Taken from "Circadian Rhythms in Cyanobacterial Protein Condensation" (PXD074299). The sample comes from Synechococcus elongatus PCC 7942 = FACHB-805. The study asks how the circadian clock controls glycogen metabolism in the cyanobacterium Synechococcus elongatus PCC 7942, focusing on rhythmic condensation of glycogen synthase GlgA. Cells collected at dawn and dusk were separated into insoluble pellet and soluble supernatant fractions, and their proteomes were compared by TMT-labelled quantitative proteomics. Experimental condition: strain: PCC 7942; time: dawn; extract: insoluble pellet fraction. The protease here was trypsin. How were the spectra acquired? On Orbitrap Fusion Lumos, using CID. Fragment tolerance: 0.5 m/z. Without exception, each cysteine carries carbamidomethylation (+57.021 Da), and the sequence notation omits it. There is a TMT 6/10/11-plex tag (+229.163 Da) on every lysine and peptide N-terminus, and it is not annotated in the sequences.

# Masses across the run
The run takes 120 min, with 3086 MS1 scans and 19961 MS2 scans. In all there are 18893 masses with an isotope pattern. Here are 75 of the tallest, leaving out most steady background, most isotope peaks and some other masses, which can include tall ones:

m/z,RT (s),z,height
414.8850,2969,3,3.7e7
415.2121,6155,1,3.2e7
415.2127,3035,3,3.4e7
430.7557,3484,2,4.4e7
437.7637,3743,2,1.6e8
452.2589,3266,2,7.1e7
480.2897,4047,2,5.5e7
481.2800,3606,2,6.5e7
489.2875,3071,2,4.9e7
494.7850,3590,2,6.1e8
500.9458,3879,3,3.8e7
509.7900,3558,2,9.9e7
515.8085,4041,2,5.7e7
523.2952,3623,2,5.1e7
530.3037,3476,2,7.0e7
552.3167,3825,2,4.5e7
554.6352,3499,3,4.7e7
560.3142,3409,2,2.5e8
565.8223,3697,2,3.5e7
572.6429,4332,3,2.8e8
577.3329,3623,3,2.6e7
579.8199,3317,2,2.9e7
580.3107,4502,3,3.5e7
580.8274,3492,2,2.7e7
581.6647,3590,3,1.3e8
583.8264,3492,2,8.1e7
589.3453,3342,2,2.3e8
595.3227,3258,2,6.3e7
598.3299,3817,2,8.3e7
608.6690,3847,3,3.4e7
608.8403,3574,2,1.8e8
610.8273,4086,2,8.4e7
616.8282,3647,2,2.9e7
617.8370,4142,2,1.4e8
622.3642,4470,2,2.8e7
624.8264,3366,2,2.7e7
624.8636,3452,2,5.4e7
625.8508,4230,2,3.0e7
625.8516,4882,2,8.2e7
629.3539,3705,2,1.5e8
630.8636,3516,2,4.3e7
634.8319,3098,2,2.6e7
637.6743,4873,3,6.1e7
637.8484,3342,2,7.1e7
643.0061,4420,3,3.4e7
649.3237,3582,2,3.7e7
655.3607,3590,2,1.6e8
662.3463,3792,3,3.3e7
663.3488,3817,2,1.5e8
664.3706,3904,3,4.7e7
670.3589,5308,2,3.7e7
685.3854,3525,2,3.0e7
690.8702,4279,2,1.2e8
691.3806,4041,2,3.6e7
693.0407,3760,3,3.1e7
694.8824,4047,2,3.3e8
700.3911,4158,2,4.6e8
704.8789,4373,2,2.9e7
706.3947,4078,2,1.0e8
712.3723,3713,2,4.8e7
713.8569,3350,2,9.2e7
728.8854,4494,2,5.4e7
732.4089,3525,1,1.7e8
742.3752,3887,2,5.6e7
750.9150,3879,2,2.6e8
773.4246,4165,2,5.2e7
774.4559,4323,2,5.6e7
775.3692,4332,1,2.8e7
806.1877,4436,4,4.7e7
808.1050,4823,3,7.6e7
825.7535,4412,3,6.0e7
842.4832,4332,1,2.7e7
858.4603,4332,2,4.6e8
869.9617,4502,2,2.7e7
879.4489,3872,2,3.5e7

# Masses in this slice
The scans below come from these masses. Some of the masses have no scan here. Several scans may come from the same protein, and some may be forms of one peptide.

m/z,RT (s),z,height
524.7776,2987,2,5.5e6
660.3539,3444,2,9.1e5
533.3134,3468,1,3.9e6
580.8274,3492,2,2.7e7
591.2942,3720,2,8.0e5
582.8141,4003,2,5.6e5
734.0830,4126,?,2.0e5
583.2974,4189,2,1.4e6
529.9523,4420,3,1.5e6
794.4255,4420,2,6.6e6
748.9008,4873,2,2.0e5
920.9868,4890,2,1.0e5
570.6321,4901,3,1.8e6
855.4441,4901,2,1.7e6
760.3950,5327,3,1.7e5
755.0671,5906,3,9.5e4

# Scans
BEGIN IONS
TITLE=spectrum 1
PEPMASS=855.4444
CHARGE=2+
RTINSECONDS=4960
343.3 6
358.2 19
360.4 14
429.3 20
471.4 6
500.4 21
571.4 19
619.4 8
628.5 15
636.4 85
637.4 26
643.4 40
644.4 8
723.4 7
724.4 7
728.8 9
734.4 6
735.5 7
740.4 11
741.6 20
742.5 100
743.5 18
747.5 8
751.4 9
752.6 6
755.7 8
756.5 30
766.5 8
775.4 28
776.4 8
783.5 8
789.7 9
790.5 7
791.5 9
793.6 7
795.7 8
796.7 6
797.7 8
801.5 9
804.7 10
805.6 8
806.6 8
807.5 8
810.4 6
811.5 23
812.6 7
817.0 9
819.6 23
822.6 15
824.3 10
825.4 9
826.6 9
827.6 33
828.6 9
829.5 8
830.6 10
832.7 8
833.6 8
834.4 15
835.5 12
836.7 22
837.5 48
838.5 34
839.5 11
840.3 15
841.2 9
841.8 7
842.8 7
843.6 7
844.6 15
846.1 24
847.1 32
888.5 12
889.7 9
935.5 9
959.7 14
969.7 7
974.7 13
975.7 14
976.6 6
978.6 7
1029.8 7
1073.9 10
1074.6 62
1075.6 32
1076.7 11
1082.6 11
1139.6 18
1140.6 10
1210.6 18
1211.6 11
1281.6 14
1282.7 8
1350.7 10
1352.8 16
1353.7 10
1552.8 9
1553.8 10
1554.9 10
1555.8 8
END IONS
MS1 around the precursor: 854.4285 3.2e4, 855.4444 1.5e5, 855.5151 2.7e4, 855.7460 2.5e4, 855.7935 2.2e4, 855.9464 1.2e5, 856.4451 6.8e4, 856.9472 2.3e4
Labelled peaks:
ion	m/z
y(3)	360.4
y(5)	636.4
y(6)	751.4
y(8)	935.5
y(9)	1082.6
y(10)	1139.6
y(11)	1210.6
y(12)	1281.6
y(13)	1352.8
b(1)	358.2
b(2)	429.3
b(3)	500.4
b(4)	571.4
b(5)	628.5
b(6)	775.4
b(7)	888.5
b(8)	959.7
b(9)	1074.6
b(11)	1350.7
y(3)-NH3	343.3
y(5)-NH3	619.4
y(6)-NH3	734.4
a(6)	747.5
y(5) iso1	637.4
b(6) iso1	776.4
b(7) iso1	889.7
b(9) iso1	1075.6
y(10) iso1	1140.6
y(11) iso1	1211.6
y(12) iso1	1282.7
y(13) iso1	1353.7
Best candidate: QAAAGFLADFEANR (secure)

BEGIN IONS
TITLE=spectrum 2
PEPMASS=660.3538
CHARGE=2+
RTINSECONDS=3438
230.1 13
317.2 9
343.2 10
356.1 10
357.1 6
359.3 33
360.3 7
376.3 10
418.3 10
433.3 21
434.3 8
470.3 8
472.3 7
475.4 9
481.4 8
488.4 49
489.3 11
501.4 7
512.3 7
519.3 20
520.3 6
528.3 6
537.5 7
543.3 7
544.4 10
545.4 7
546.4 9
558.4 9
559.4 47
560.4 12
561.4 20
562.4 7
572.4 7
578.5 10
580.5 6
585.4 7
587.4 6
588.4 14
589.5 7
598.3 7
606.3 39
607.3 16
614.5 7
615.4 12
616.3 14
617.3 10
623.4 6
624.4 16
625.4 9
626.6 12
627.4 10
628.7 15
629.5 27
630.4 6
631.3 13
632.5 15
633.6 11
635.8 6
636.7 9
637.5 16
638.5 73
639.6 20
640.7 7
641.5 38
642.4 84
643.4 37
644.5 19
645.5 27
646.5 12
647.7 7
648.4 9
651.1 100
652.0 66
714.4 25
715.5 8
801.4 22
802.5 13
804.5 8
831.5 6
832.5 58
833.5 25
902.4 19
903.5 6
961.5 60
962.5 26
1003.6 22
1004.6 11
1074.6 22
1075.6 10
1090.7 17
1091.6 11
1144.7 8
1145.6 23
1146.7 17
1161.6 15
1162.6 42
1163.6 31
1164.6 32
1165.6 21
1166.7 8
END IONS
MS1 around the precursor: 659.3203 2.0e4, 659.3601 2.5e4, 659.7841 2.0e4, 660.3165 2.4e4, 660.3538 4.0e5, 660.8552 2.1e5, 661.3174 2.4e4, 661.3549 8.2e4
Labelled peaks:
ion	m/z
y(3)	359.3
y(4)	488.4
y(5)	617.3
y(6)	714.4
y(7)	801.4
y(8)	902.4
y(9)	1003.6
b(1)	317.2
b(2)	418.3
b(3)	519.3
b(4)	606.3
b(6)	832.5
b(7)	961.5
b(8)	1074.6
b(9)	1145.6
y(4)-H2O	470.3
b(3)-H2O	501.4
b(4)-H2O	588.4
a(4)	578.5
a(6)	804.5
parent-H2O++	651.1
y(3) iso1	360.3
y(4) iso1	489.3
b(3) iso1	520.3
b(4)-H2O iso1	589.5
b(4) iso1	607.3
y(6) iso1	715.5
y(7) iso1	802.5
b(6) iso1	833.5
y(8) iso1	903.5
b(7) iso1	962.5
y(9) iso1	1004.6
b(8) iso1	1075.6
b(9) iso1	1146.7
Best candidate: STTSPEELAR (secure)

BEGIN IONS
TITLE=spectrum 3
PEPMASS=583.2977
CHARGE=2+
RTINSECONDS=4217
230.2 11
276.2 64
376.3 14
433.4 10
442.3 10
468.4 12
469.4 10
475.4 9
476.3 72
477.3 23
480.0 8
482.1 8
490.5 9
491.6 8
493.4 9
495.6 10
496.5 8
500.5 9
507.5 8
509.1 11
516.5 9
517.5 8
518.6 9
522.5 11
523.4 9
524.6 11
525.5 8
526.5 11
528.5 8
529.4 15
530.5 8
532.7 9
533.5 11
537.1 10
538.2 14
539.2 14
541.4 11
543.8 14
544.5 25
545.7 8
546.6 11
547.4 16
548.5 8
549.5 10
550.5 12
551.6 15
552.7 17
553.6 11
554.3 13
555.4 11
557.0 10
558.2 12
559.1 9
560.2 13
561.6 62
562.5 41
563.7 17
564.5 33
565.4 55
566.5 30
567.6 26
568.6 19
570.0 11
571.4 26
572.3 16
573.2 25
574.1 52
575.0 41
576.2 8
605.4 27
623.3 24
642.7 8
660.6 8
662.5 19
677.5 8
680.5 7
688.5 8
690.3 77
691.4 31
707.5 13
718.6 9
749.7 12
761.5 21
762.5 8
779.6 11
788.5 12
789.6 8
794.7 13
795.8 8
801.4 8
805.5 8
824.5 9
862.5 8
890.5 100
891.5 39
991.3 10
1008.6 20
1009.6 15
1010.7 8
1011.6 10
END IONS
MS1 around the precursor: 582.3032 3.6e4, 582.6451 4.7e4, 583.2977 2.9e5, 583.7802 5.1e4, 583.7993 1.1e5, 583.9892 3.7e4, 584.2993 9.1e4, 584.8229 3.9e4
Labelled peaks:
ion	m/z
y(2)	276.2
y(5)	690.3
y(6)	805.5
b(2)	476.3
b(3)	662.5
b(4)	761.5
b(5)	890.5
parent-H2O++	574.1
b(2) iso1	477.3
y(5) iso1	691.4
b(4) iso1	762.5
b(5) iso1	891.5
Best candidate: MDWVETR (probable)

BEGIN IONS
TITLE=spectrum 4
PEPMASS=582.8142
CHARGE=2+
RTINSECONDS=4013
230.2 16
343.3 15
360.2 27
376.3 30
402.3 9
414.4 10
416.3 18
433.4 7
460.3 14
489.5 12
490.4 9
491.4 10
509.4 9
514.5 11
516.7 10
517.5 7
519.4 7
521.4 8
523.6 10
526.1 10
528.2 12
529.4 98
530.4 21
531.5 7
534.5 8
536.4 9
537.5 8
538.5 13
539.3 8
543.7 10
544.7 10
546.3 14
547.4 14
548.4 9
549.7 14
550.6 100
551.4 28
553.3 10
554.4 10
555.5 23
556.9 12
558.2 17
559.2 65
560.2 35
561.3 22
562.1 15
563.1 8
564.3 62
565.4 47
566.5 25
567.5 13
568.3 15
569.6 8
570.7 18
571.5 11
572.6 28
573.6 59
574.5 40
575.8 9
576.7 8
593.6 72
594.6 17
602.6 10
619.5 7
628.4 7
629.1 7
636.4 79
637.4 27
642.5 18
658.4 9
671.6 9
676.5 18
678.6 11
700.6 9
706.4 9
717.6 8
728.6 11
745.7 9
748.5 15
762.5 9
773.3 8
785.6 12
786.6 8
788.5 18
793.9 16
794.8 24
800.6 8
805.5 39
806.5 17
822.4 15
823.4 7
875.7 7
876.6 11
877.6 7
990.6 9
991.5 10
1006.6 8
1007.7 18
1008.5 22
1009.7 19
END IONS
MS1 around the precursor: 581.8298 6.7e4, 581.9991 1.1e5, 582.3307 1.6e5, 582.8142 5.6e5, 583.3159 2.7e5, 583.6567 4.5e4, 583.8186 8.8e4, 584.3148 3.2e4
Compared with scan 1, this peptide measures about 545.26 Da lighter. Shared peaks include that scan's y(3) and y(5). Shifted by that mass: scan 1's b(7) to 343.3 (b(1) here), b(8) to 414.4 (b(2) here), b(9) to 529.4 (b(3) here), b(11) to 805.5 (b(5) here).
Labelled peaks:
ion	m/z
y(3)	360.2
y(5)	636.4
y(6)++	376.3
y(7)	822.4
b(1)	343.3
b(2)	414.4
b(3)	529.4
b(4)	676.5
b(5)	805.5
b(6)	876.6
b(7)	990.6
b(4)-H2O	658.4
parent-H2O++	573.6
b(3) iso1	530.4
y(5) iso1	637.4
b(5) iso1	806.5
y(7) iso1	823.4
b(6) iso1	877.6
Best candidate: LADFEANR (secure)

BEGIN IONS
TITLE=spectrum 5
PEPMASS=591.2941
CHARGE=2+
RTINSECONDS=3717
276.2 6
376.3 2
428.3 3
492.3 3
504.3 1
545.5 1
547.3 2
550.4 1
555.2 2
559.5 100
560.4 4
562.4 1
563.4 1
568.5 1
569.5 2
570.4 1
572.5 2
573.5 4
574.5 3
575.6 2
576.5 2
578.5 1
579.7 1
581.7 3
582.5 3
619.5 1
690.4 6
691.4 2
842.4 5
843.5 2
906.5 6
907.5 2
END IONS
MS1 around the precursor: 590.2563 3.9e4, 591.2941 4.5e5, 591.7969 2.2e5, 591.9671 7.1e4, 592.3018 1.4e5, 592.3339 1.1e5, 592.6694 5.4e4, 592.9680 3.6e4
Labelled peaks:
ion	m/z
y(2)	276.2
y(5)	690.4
b(2)	492.3
b(5)	906.5
parent-H2O++	582.5
y(5) iso1	691.4
b(5) iso1	907.5
Best candidate: M(+15.99)DWVETR (uncertain)

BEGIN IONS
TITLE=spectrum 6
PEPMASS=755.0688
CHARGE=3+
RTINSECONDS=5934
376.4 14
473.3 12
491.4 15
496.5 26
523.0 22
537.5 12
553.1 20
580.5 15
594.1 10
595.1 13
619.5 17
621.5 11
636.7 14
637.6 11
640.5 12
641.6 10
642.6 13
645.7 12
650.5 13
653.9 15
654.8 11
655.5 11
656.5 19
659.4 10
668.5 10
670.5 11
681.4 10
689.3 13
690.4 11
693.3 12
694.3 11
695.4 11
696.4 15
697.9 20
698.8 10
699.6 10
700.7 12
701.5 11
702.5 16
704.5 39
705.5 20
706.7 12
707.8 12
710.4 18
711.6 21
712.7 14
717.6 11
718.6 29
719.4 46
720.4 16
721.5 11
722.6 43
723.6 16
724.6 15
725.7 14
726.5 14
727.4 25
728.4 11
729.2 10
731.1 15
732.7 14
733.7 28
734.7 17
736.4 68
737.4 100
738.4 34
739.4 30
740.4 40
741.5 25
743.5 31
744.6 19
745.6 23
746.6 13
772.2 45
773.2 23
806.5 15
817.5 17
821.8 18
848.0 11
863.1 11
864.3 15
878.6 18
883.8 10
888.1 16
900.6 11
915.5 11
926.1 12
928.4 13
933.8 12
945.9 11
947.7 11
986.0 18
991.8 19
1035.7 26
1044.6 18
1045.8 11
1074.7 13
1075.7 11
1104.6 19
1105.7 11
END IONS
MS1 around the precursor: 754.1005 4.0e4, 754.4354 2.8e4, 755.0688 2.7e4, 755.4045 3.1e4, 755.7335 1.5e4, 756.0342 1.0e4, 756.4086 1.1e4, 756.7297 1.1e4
Labelled peaks:
ion	m/z
y(5)	704.5
y(8)	1044.6
y(8)++	523.0
y(9)++	580.5
b(8)	1104.6
b(8)++	553.1
b(14)++ or b(6)	878.6
y(5) iso1	705.5
b(8) iso1	1105.7
Best candidate: LVSMAFLIDPDQPVM(+15.99)WR (probable)

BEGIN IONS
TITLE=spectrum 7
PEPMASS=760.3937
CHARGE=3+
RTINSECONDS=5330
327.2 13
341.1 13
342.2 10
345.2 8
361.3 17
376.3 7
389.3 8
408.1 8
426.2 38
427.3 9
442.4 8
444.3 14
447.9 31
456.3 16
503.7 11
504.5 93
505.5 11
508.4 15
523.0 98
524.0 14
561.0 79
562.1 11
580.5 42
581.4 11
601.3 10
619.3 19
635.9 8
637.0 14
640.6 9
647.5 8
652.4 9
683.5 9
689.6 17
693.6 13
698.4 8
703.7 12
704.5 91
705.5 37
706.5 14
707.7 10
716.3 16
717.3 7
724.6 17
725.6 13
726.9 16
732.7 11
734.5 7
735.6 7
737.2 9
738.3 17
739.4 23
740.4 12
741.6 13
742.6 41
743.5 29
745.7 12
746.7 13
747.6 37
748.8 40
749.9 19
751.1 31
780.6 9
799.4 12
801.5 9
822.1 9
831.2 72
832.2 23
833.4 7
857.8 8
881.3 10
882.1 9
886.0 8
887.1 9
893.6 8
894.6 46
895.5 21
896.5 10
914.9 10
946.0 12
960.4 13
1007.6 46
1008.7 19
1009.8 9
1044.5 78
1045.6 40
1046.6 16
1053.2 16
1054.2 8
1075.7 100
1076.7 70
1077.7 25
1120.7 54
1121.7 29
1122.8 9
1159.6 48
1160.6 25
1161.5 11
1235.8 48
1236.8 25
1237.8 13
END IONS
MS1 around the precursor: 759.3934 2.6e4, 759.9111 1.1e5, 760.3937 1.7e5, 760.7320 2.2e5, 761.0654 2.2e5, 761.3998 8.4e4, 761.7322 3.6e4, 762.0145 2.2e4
Relative to scan 6, this peptide measures about 15.97 Da heavier. Recurring here: scan 6's y(5), y(8), y(8)++ and y(9)++. Shifted by that mass, divided by the ion's charge: that scan's b(8) to 1120.7, b(8)++ to 561.0.
Labelled peaks:
ion	m/z
y(2)	361.3
y(3)	508.4
y(5)	704.5
y(8)	1044.5
y(8)++	523.0
y(9)	1159.6
y(9)++	580.5
y(10)++	637.0
y(11)++	693.6
b(2)	442.4
b(5)	747.6
b(6)	894.6
b(7)	1007.6
b(8)	1120.7
b(8)++	561.0
b(9)	1235.8
b(11)++	724.6
b(16)++	1053.2
y(5) iso1	705.5
b(6) iso1	895.5
b(7) iso1	1008.7
y(8) iso1	1045.6
b(8) iso1	1121.7
y(9) iso1	1160.6
b(9) iso1	1236.8
Best candidate: LVSM(+15.99)AFLIDPDQPVM(+15.99)WR (secure)

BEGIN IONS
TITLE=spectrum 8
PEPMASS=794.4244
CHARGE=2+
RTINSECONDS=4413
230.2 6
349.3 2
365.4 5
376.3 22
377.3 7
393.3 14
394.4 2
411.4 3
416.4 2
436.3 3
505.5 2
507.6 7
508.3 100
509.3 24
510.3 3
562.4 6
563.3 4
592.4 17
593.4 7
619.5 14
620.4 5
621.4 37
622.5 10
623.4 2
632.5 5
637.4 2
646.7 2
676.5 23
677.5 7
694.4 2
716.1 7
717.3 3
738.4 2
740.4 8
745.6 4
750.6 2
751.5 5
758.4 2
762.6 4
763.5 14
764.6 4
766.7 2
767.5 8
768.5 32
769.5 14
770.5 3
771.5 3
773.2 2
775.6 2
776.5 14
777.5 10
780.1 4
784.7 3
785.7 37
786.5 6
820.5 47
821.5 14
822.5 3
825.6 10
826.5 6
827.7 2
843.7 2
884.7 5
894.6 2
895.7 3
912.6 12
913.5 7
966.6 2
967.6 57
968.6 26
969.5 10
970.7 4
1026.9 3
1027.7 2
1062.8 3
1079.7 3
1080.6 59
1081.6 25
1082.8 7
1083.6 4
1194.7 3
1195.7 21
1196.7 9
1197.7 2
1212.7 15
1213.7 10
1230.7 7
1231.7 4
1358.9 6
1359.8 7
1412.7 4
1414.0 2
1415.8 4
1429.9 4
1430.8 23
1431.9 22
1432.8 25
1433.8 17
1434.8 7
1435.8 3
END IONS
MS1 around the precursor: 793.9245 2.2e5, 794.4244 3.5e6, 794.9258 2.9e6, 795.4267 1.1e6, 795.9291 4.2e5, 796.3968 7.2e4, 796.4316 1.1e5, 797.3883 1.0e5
Labelled peaks:
ion	m/z
y(1)	376.3
y(2)	505.5
y(3)	562.4
y(4)	619.5
y(5)	676.5
y(6)	763.5
y(7)	820.5
y(8)	967.6
y(9)	1080.6
y(10)	1195.7
b(1)	393.3
b(2)	508.3
b(3)	621.4
b(4)	768.5
b(5)	825.6
b(6)	912.6
b(9)	1083.6
b(10)	1212.7
b(6)-H2O	894.6
a(1)	365.4
parent-H2O++	785.7
y(1) iso1	377.3
b(1) iso1	394.4
b(2) iso1	509.3
y(4) iso1	620.4
b(3) iso1	622.5
y(5) iso1	677.5
y(6) iso1	764.6
b(4) iso1	769.5
y(7) iso1	821.5
b(5) iso1	826.5
b(6) iso1	913.5
y(8) iso1	968.6
y(9) iso1	1081.6
y(10) iso1	1196.7
b(10) iso1	1213.7
Best candidate: YDIFGSGGGEK (secure)

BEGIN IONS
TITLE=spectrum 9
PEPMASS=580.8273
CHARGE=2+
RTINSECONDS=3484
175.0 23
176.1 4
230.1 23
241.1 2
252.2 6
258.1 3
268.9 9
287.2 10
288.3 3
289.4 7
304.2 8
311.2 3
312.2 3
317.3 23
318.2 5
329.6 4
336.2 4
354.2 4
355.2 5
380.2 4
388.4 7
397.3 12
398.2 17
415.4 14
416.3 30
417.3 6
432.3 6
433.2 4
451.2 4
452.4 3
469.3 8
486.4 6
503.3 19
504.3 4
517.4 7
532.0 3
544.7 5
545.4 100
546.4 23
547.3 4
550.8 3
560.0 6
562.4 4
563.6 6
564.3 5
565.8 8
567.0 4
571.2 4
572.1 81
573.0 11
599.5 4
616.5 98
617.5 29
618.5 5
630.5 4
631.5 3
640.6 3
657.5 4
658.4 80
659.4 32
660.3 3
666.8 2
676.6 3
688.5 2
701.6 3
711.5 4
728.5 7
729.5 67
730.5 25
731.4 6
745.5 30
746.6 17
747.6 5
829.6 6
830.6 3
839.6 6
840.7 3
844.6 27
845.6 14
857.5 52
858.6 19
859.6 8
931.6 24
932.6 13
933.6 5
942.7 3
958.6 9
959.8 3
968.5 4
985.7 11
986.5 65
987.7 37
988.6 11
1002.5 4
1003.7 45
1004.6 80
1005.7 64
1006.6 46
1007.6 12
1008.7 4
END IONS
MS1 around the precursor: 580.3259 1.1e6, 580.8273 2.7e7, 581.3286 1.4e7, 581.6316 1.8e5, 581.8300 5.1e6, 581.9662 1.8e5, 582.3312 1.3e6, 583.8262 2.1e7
Labelled peaks:
ion	m/z
y(1)	175.0
y(2)	304.2
y(3)	432.3
y(4)	503.3
y(5)	616.5
y(6)	745.5
y(7)	844.6
b(1)	317.3
b(2)	416.3
b(3)	545.4
b(4)	658.4
b(5)	729.5
b(6)	857.5
b(7)	986.5
y(2)-NH3	287.2
b(2)-H2O	398.2
b(5)-H2O	711.5
b(6)-H2O	839.6
b(7)-H2O	968.5
a(2)	388.4
a(3)	517.4
a(4)	630.5
a(7)	958.6
parent-H2O++	572.1
b(2) iso1	417.3
y(4) iso1	504.3
b(3) iso1	546.4
y(5) iso1	617.5
b(4) iso1	659.4
b(5) iso1	730.5
y(6) iso1	746.6
b(6)-H2O iso1	840.7
y(7) iso1	845.6
b(6) iso1	858.6
b(7) iso1	987.7
Best candidate: SVELAQER (secure)

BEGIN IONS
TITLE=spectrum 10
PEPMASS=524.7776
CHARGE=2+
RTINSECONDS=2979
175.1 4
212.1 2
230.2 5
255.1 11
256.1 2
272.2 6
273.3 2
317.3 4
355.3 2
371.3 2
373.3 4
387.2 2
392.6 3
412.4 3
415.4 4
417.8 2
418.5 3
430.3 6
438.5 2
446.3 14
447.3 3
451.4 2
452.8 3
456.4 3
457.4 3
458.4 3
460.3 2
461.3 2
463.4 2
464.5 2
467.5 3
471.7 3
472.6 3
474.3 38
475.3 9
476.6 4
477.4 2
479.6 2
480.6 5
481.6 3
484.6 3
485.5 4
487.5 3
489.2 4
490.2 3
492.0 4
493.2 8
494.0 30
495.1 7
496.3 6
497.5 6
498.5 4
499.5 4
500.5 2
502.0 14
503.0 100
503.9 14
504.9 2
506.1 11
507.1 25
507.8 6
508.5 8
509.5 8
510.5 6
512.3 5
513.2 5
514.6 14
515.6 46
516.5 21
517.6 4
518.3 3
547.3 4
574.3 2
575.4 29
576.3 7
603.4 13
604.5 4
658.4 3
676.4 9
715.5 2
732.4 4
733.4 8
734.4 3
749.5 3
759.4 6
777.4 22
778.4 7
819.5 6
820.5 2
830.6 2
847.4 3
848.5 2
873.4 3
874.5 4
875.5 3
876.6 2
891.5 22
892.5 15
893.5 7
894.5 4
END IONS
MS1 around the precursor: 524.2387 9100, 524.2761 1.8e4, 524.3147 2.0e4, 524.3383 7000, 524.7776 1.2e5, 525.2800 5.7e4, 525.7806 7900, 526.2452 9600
Labelled peaks:
ion	m/z
y(1)	175.1
y(2)	272.2
y(3)	373.3
y(4)	474.3
y(5)	603.4
y(6)	732.4
b(1)	317.3
b(2)	446.3
b(3)	575.4
b(4)	676.4
b(5)	777.4
b(6)	874.5
y(2)-NH3	255.1
y(3)-H2O	355.3
b(4)-H2O	658.4
b(5)-H2O	759.4
a(3)	547.3
parent-H2O++	515.6
b(2) iso1	447.3
y(4) iso1	475.3
b(3) iso1	576.3
y(5) iso1	604.5
b(5) iso1	778.4
Best candidate: SEETTPR (secure)

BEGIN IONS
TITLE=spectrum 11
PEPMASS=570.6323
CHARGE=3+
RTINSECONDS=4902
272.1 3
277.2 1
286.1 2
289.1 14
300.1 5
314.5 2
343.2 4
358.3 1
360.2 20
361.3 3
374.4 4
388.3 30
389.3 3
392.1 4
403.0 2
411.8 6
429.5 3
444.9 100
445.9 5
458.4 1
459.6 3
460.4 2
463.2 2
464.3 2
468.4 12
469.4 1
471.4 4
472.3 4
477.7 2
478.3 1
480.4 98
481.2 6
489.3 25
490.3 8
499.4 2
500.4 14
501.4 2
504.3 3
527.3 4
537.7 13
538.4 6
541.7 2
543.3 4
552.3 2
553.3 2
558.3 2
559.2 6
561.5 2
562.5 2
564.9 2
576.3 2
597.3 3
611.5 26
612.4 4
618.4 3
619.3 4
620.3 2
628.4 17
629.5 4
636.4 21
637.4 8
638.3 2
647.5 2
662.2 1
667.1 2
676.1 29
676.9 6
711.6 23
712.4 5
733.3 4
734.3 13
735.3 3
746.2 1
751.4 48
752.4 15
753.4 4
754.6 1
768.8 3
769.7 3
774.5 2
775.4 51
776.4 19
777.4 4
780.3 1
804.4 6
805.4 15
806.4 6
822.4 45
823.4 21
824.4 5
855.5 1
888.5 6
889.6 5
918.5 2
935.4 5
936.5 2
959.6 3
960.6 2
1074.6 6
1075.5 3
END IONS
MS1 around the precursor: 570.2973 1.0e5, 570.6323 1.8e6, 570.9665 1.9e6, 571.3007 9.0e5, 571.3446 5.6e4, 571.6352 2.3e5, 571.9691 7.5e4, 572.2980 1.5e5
Same neutral mass as scan 1, at another charge. The peaks in common include that scan's b(6), b(7), b(8), b(9), y(3), y(5), y(6) and y(8).
Labelled peaks:
ion	m/z
y(2)	289.1
y(3)	360.2
y(4)	489.3
y(5)	636.4
y(6)	751.4
y(7)	822.4
y(7)++	411.8
y(8)	935.4
y(8)++	468.4
b(3)	500.4
b(5)	628.4
b(6)	775.4
b(6)++	388.3
b(7)	888.5
b(7)++	444.9
b(8)	959.6
b(8)++	480.4
b(9)	1074.6
b(9)++	537.7
b(10)++	611.5
b(11)++	676.1
b(12)++	711.6
y(3)-NH3	343.2
y(6)-H2O	733.3
y(6)-NH3	734.3
y(7)-NH3	805.4
b(4)-H2O	553.3
y(3) iso1	361.3
y(4) iso1	490.3
b(3) iso1	501.4
b(5) iso1	629.5
y(5) iso1	637.4
y(6)-NH3 iso1	735.3
y(6) iso1	752.4
b(6) iso1	776.4
y(7)-NH3 iso1	806.4
y(7) iso1	823.4
y(8) iso1	936.5
b(8) iso1	960.6
b(9) iso1	1075.5
Best candidate: QAAAGFLADFEANR (secure)

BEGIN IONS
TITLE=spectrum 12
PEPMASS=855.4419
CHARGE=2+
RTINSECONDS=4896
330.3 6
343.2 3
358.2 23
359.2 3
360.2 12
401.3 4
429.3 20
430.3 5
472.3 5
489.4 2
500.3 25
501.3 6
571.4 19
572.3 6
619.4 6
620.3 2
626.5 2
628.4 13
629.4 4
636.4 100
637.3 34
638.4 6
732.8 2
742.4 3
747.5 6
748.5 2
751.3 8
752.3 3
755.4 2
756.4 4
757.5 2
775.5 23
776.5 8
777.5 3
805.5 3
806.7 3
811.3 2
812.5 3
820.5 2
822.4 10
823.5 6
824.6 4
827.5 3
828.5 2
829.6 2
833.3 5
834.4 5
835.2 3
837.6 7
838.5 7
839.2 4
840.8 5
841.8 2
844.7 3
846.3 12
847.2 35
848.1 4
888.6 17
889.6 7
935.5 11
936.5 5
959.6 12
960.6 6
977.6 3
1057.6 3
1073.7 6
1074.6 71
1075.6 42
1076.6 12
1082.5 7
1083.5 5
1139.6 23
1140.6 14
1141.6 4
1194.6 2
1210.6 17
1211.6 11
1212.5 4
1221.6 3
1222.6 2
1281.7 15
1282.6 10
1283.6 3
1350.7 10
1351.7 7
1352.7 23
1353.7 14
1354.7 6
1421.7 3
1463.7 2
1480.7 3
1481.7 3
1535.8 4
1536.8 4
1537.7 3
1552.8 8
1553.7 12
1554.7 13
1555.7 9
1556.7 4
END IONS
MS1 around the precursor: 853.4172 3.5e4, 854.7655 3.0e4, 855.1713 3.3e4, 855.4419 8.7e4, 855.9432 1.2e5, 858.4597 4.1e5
Same precursor as scan 1. Shared peaks include scan 1's y(5), y(6), y(8), y(9), y(10), y(11), y(12) and y(13).
Labelled peaks:
ion	m/z
y(3)	360.2
y(4)	489.4
y(5)	636.4
y(6)	751.3
y(7)	822.4
y(8)	935.5
y(9)	1082.5
y(10)	1139.6
y(11)	1210.6
y(12)	1281.7
y(13)	1352.7
b(1)	358.2
b(2)	429.3
b(3)	500.3
b(4)	571.4
b(5)	628.4
b(6)	775.5
b(7)	888.6
b(8)	959.6
b(9)	1074.6
b(10)	1221.6
b(11)	1350.7
b(13)	1535.8
y(5)-NH3	619.4
b(9)-NH3	1057.6
a(1)	330.3
a(2)	401.3
a(6)	747.5
parent-H2O++	846.3
b(1) iso1	359.2
b(2) iso1	430.3
b(3) iso1	501.3
b(4) iso1	572.3
y(5)-NH3 iso1	620.3
b(5) iso1	629.4
y(5) iso1	637.3
y(6) iso1	752.3
b(6) iso1	776.5
y(7) iso1	823.5
b(7) iso1	889.6
y(8) iso1	936.5
b(8) iso1	960.6
b(9) iso1	1075.6
y(9) iso1	1083.5
y(10) iso1	1140.6
y(11) iso1	1211.6
b(10) iso1	1222.6
y(12) iso1	1282.6
b(11) iso1	1351.7
y(13) iso1	1353.7
b(13) iso1	1536.8
Best candidate: QAAAGFLADFEANR (secure)

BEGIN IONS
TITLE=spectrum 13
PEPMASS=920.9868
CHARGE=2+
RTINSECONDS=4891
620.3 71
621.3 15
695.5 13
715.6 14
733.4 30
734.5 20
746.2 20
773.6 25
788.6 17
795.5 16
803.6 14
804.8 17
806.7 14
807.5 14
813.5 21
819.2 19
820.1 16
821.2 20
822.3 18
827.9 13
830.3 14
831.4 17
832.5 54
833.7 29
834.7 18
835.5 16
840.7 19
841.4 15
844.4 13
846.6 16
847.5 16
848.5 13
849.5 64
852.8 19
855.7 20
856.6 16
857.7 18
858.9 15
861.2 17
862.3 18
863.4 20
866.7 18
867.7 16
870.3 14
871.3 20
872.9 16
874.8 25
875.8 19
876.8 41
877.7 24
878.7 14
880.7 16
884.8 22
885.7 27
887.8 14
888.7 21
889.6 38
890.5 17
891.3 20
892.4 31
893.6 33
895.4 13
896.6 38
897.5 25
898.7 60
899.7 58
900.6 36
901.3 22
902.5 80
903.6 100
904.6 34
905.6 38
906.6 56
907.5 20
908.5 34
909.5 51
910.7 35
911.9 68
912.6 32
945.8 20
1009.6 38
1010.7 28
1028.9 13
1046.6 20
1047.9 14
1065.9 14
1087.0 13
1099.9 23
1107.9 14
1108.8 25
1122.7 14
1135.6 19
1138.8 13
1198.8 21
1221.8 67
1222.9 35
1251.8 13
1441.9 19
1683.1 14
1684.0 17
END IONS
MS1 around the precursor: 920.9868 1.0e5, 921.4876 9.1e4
Labelled peaks:
ion	m/z
y(7)	795.5
y(8)	896.6
y(9)	1009.6
y(10)	1108.8
y(11)	1221.8
b(3)	620.3
b(4)	733.4
b(5)	832.5
b(7)	1046.6
parent-H2O++	911.9
b(3) iso1	621.3
b(5) iso1	833.7
y(8) iso1	897.5
y(9) iso1	1010.7
y(11) iso1	1222.9
Best candidate: DCDLVLTSYSLVAR (probable)

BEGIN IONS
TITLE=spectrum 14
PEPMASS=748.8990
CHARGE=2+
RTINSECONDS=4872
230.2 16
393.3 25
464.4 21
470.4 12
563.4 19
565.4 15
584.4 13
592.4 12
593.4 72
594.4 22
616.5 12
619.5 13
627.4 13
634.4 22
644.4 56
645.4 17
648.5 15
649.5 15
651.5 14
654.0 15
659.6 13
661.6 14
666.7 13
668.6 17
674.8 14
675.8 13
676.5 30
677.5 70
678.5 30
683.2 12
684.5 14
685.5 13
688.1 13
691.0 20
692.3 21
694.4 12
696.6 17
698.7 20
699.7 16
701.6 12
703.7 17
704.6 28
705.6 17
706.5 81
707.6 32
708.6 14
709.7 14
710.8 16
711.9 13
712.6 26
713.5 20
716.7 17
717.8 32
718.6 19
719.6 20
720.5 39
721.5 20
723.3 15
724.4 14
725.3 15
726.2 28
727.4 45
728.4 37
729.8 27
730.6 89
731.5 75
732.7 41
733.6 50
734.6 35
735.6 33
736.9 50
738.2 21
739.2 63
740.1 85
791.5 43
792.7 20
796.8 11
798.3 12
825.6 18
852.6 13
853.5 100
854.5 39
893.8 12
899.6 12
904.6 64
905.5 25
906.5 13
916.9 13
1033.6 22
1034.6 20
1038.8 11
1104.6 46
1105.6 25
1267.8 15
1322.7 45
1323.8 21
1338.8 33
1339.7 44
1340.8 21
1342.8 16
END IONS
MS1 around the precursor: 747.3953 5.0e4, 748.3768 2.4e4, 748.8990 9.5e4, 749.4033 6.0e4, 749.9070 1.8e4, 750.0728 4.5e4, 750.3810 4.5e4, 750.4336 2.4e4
Labelled peaks:
ion	m/z
y(6)	644.4
y(7)	791.5
y(8)	904.6
y(9)	1033.6
y(10)	1104.6
b(1)	393.3
b(2)	464.4
b(3)	593.4
b(4)	706.5
b(5)	853.5
b(10)	1322.7
a(3)	565.4
parent-H2O++	740.1
b(3) iso1	594.4
y(6) iso1	645.4
b(4) iso1	707.6
y(7) iso1	792.7
b(5) iso1	854.5
y(8) iso1	905.5
y(10) iso1	1105.6
b(10) iso1	1323.8
Best candidate: YAELFPSLGDR (secure)

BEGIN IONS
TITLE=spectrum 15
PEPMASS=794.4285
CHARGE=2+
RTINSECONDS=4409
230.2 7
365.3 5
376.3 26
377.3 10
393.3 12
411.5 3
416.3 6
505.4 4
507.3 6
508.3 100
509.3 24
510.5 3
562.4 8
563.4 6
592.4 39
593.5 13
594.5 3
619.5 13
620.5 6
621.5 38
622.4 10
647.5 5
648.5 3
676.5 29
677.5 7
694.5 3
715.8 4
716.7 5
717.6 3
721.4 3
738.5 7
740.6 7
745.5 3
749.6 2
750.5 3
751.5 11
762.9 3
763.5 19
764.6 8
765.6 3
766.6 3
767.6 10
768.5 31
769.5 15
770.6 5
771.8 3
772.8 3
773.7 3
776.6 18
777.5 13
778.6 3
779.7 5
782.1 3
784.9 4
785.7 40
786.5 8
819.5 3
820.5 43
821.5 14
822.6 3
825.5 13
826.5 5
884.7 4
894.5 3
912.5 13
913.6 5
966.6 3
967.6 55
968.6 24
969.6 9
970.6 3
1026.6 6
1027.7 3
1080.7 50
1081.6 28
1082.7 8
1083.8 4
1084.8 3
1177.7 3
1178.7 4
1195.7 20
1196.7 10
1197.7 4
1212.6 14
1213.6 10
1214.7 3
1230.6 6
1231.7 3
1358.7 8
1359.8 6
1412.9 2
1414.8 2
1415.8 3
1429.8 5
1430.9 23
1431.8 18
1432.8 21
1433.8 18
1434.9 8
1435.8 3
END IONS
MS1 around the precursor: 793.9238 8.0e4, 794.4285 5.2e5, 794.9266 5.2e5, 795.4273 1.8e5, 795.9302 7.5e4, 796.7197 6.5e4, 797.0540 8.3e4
The same precursor as scan 8 and at about the same time. Recurring here: that scan's y(3), y(4), y(5), y(6), y(7), y(8), y(9) and y(10).
Labelled peaks:
ion	m/z
y(1)	376.3
y(2)	505.4
y(3)	562.4
y(4)	619.5
y(5)	676.5
y(6)	763.5
y(7)	820.5
y(8)	967.6
y(9)	1080.7
y(10)	1195.7
b(1)	393.3
b(2)	508.3
b(3)	621.5
b(4)	768.5
b(5)	825.5
b(6)	912.5
b(7)	969.6
b(8)	1026.6
b(10)	1212.6
y(6)-H2O	745.5
y(10)-H2O	1177.7
y(10)-NH3	1178.7
b(4)-H2O	750.5
b(4)-NH3	751.5
b(6)-H2O	894.5
a(1)	365.3
a(4)	740.6
parent-H2O++	785.7
b(2) iso1	509.3
y(4) iso1	620.5
b(3) iso1	622.4
y(5) iso1	677.5
y(6) iso1	764.6
b(4) iso1	769.5
y(7) iso1	821.5
b(5) iso1	826.5
b(6) iso1	913.6
y(8) iso1	968.6
b(7) iso1	970.6
b(8) iso1	1027.7
y(9) iso1	1081.6
y(10) iso1	1196.7
b(10) iso1	1213.6
Best candidate: YDIFGSGGGEK (secure)

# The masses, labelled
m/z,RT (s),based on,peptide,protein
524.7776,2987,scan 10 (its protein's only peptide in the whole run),SEETTPR,Uncharacterized protein (Q31ML5) (rests on one peptide)
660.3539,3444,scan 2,STTSPEELAR,thiE
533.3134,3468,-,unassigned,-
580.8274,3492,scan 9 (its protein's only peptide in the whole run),SVELAQER,Methylase involved in ubiquinone/menaquinone biosynthesis-like (Q31S91) (rests on one peptide)
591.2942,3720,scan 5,M(+15.99)DWVETR (only a guess),"thiE, if the peptide is right"
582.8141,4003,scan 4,LADFEANR,Methyltransferase type 11 domain-containing protein (Q31LK6)
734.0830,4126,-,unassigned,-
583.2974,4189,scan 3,MDWVETR,thiE
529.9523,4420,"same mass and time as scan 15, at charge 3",YDIFGSGGGEK,Iron-sulfur cluster carrier protein (Q31P84)
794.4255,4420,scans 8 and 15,YDIFGSGGGEK,Iron-sulfur cluster carrier protein (Q31P84)
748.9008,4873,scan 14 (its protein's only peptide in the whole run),YAELFPSLGDR,Uncharacterized protein (Q31LM6) (rests on one peptide)
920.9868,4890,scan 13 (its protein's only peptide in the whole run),DCDLVLTSYSLVAR,DEAD/DEAH box helicase-like (Q31PW5) (rests on one peptide)
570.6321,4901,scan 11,QAAAGFLADFEANR,Methyltransferase type 11 domain-containing protein (Q31LK6)
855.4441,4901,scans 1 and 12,QAAAGFLADFEANR,Methyltransferase type 11 domain-containing protein (Q31LK6)
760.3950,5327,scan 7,LVSM(+15.99)AFLIDPDQPVM(+15.99)WR,Iron-sulfur cluster carrier protein (Q31P84)
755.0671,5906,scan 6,LVSMAFLIDPDQPVM(+15.99)WR,Iron-sulfur cluster carrier protein (Q31P84)

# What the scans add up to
- Scans 1, 4, 11 and 12: 2 peptides of Methyltransferase type 11 domain-containing protein (Synpcc7942_2033, Q31LK6). These scans cover residues 108-121 of its 230 residues.
- Scans 2 and 3: 2 peptides of Thiamine-phosphate synthase (thiE, Q31PD2). These scans cover residues 7-13 and 247-256 of its 343 residues. Scan 5 may belong here too.
- Scans 6, 7, 8 and 15: 2 peptides of Iron-sulfur cluster carrier protein (Synpcc7942_1105, Q31P84). These scans cover residues 174-190 and 285-295 of its 361 residues.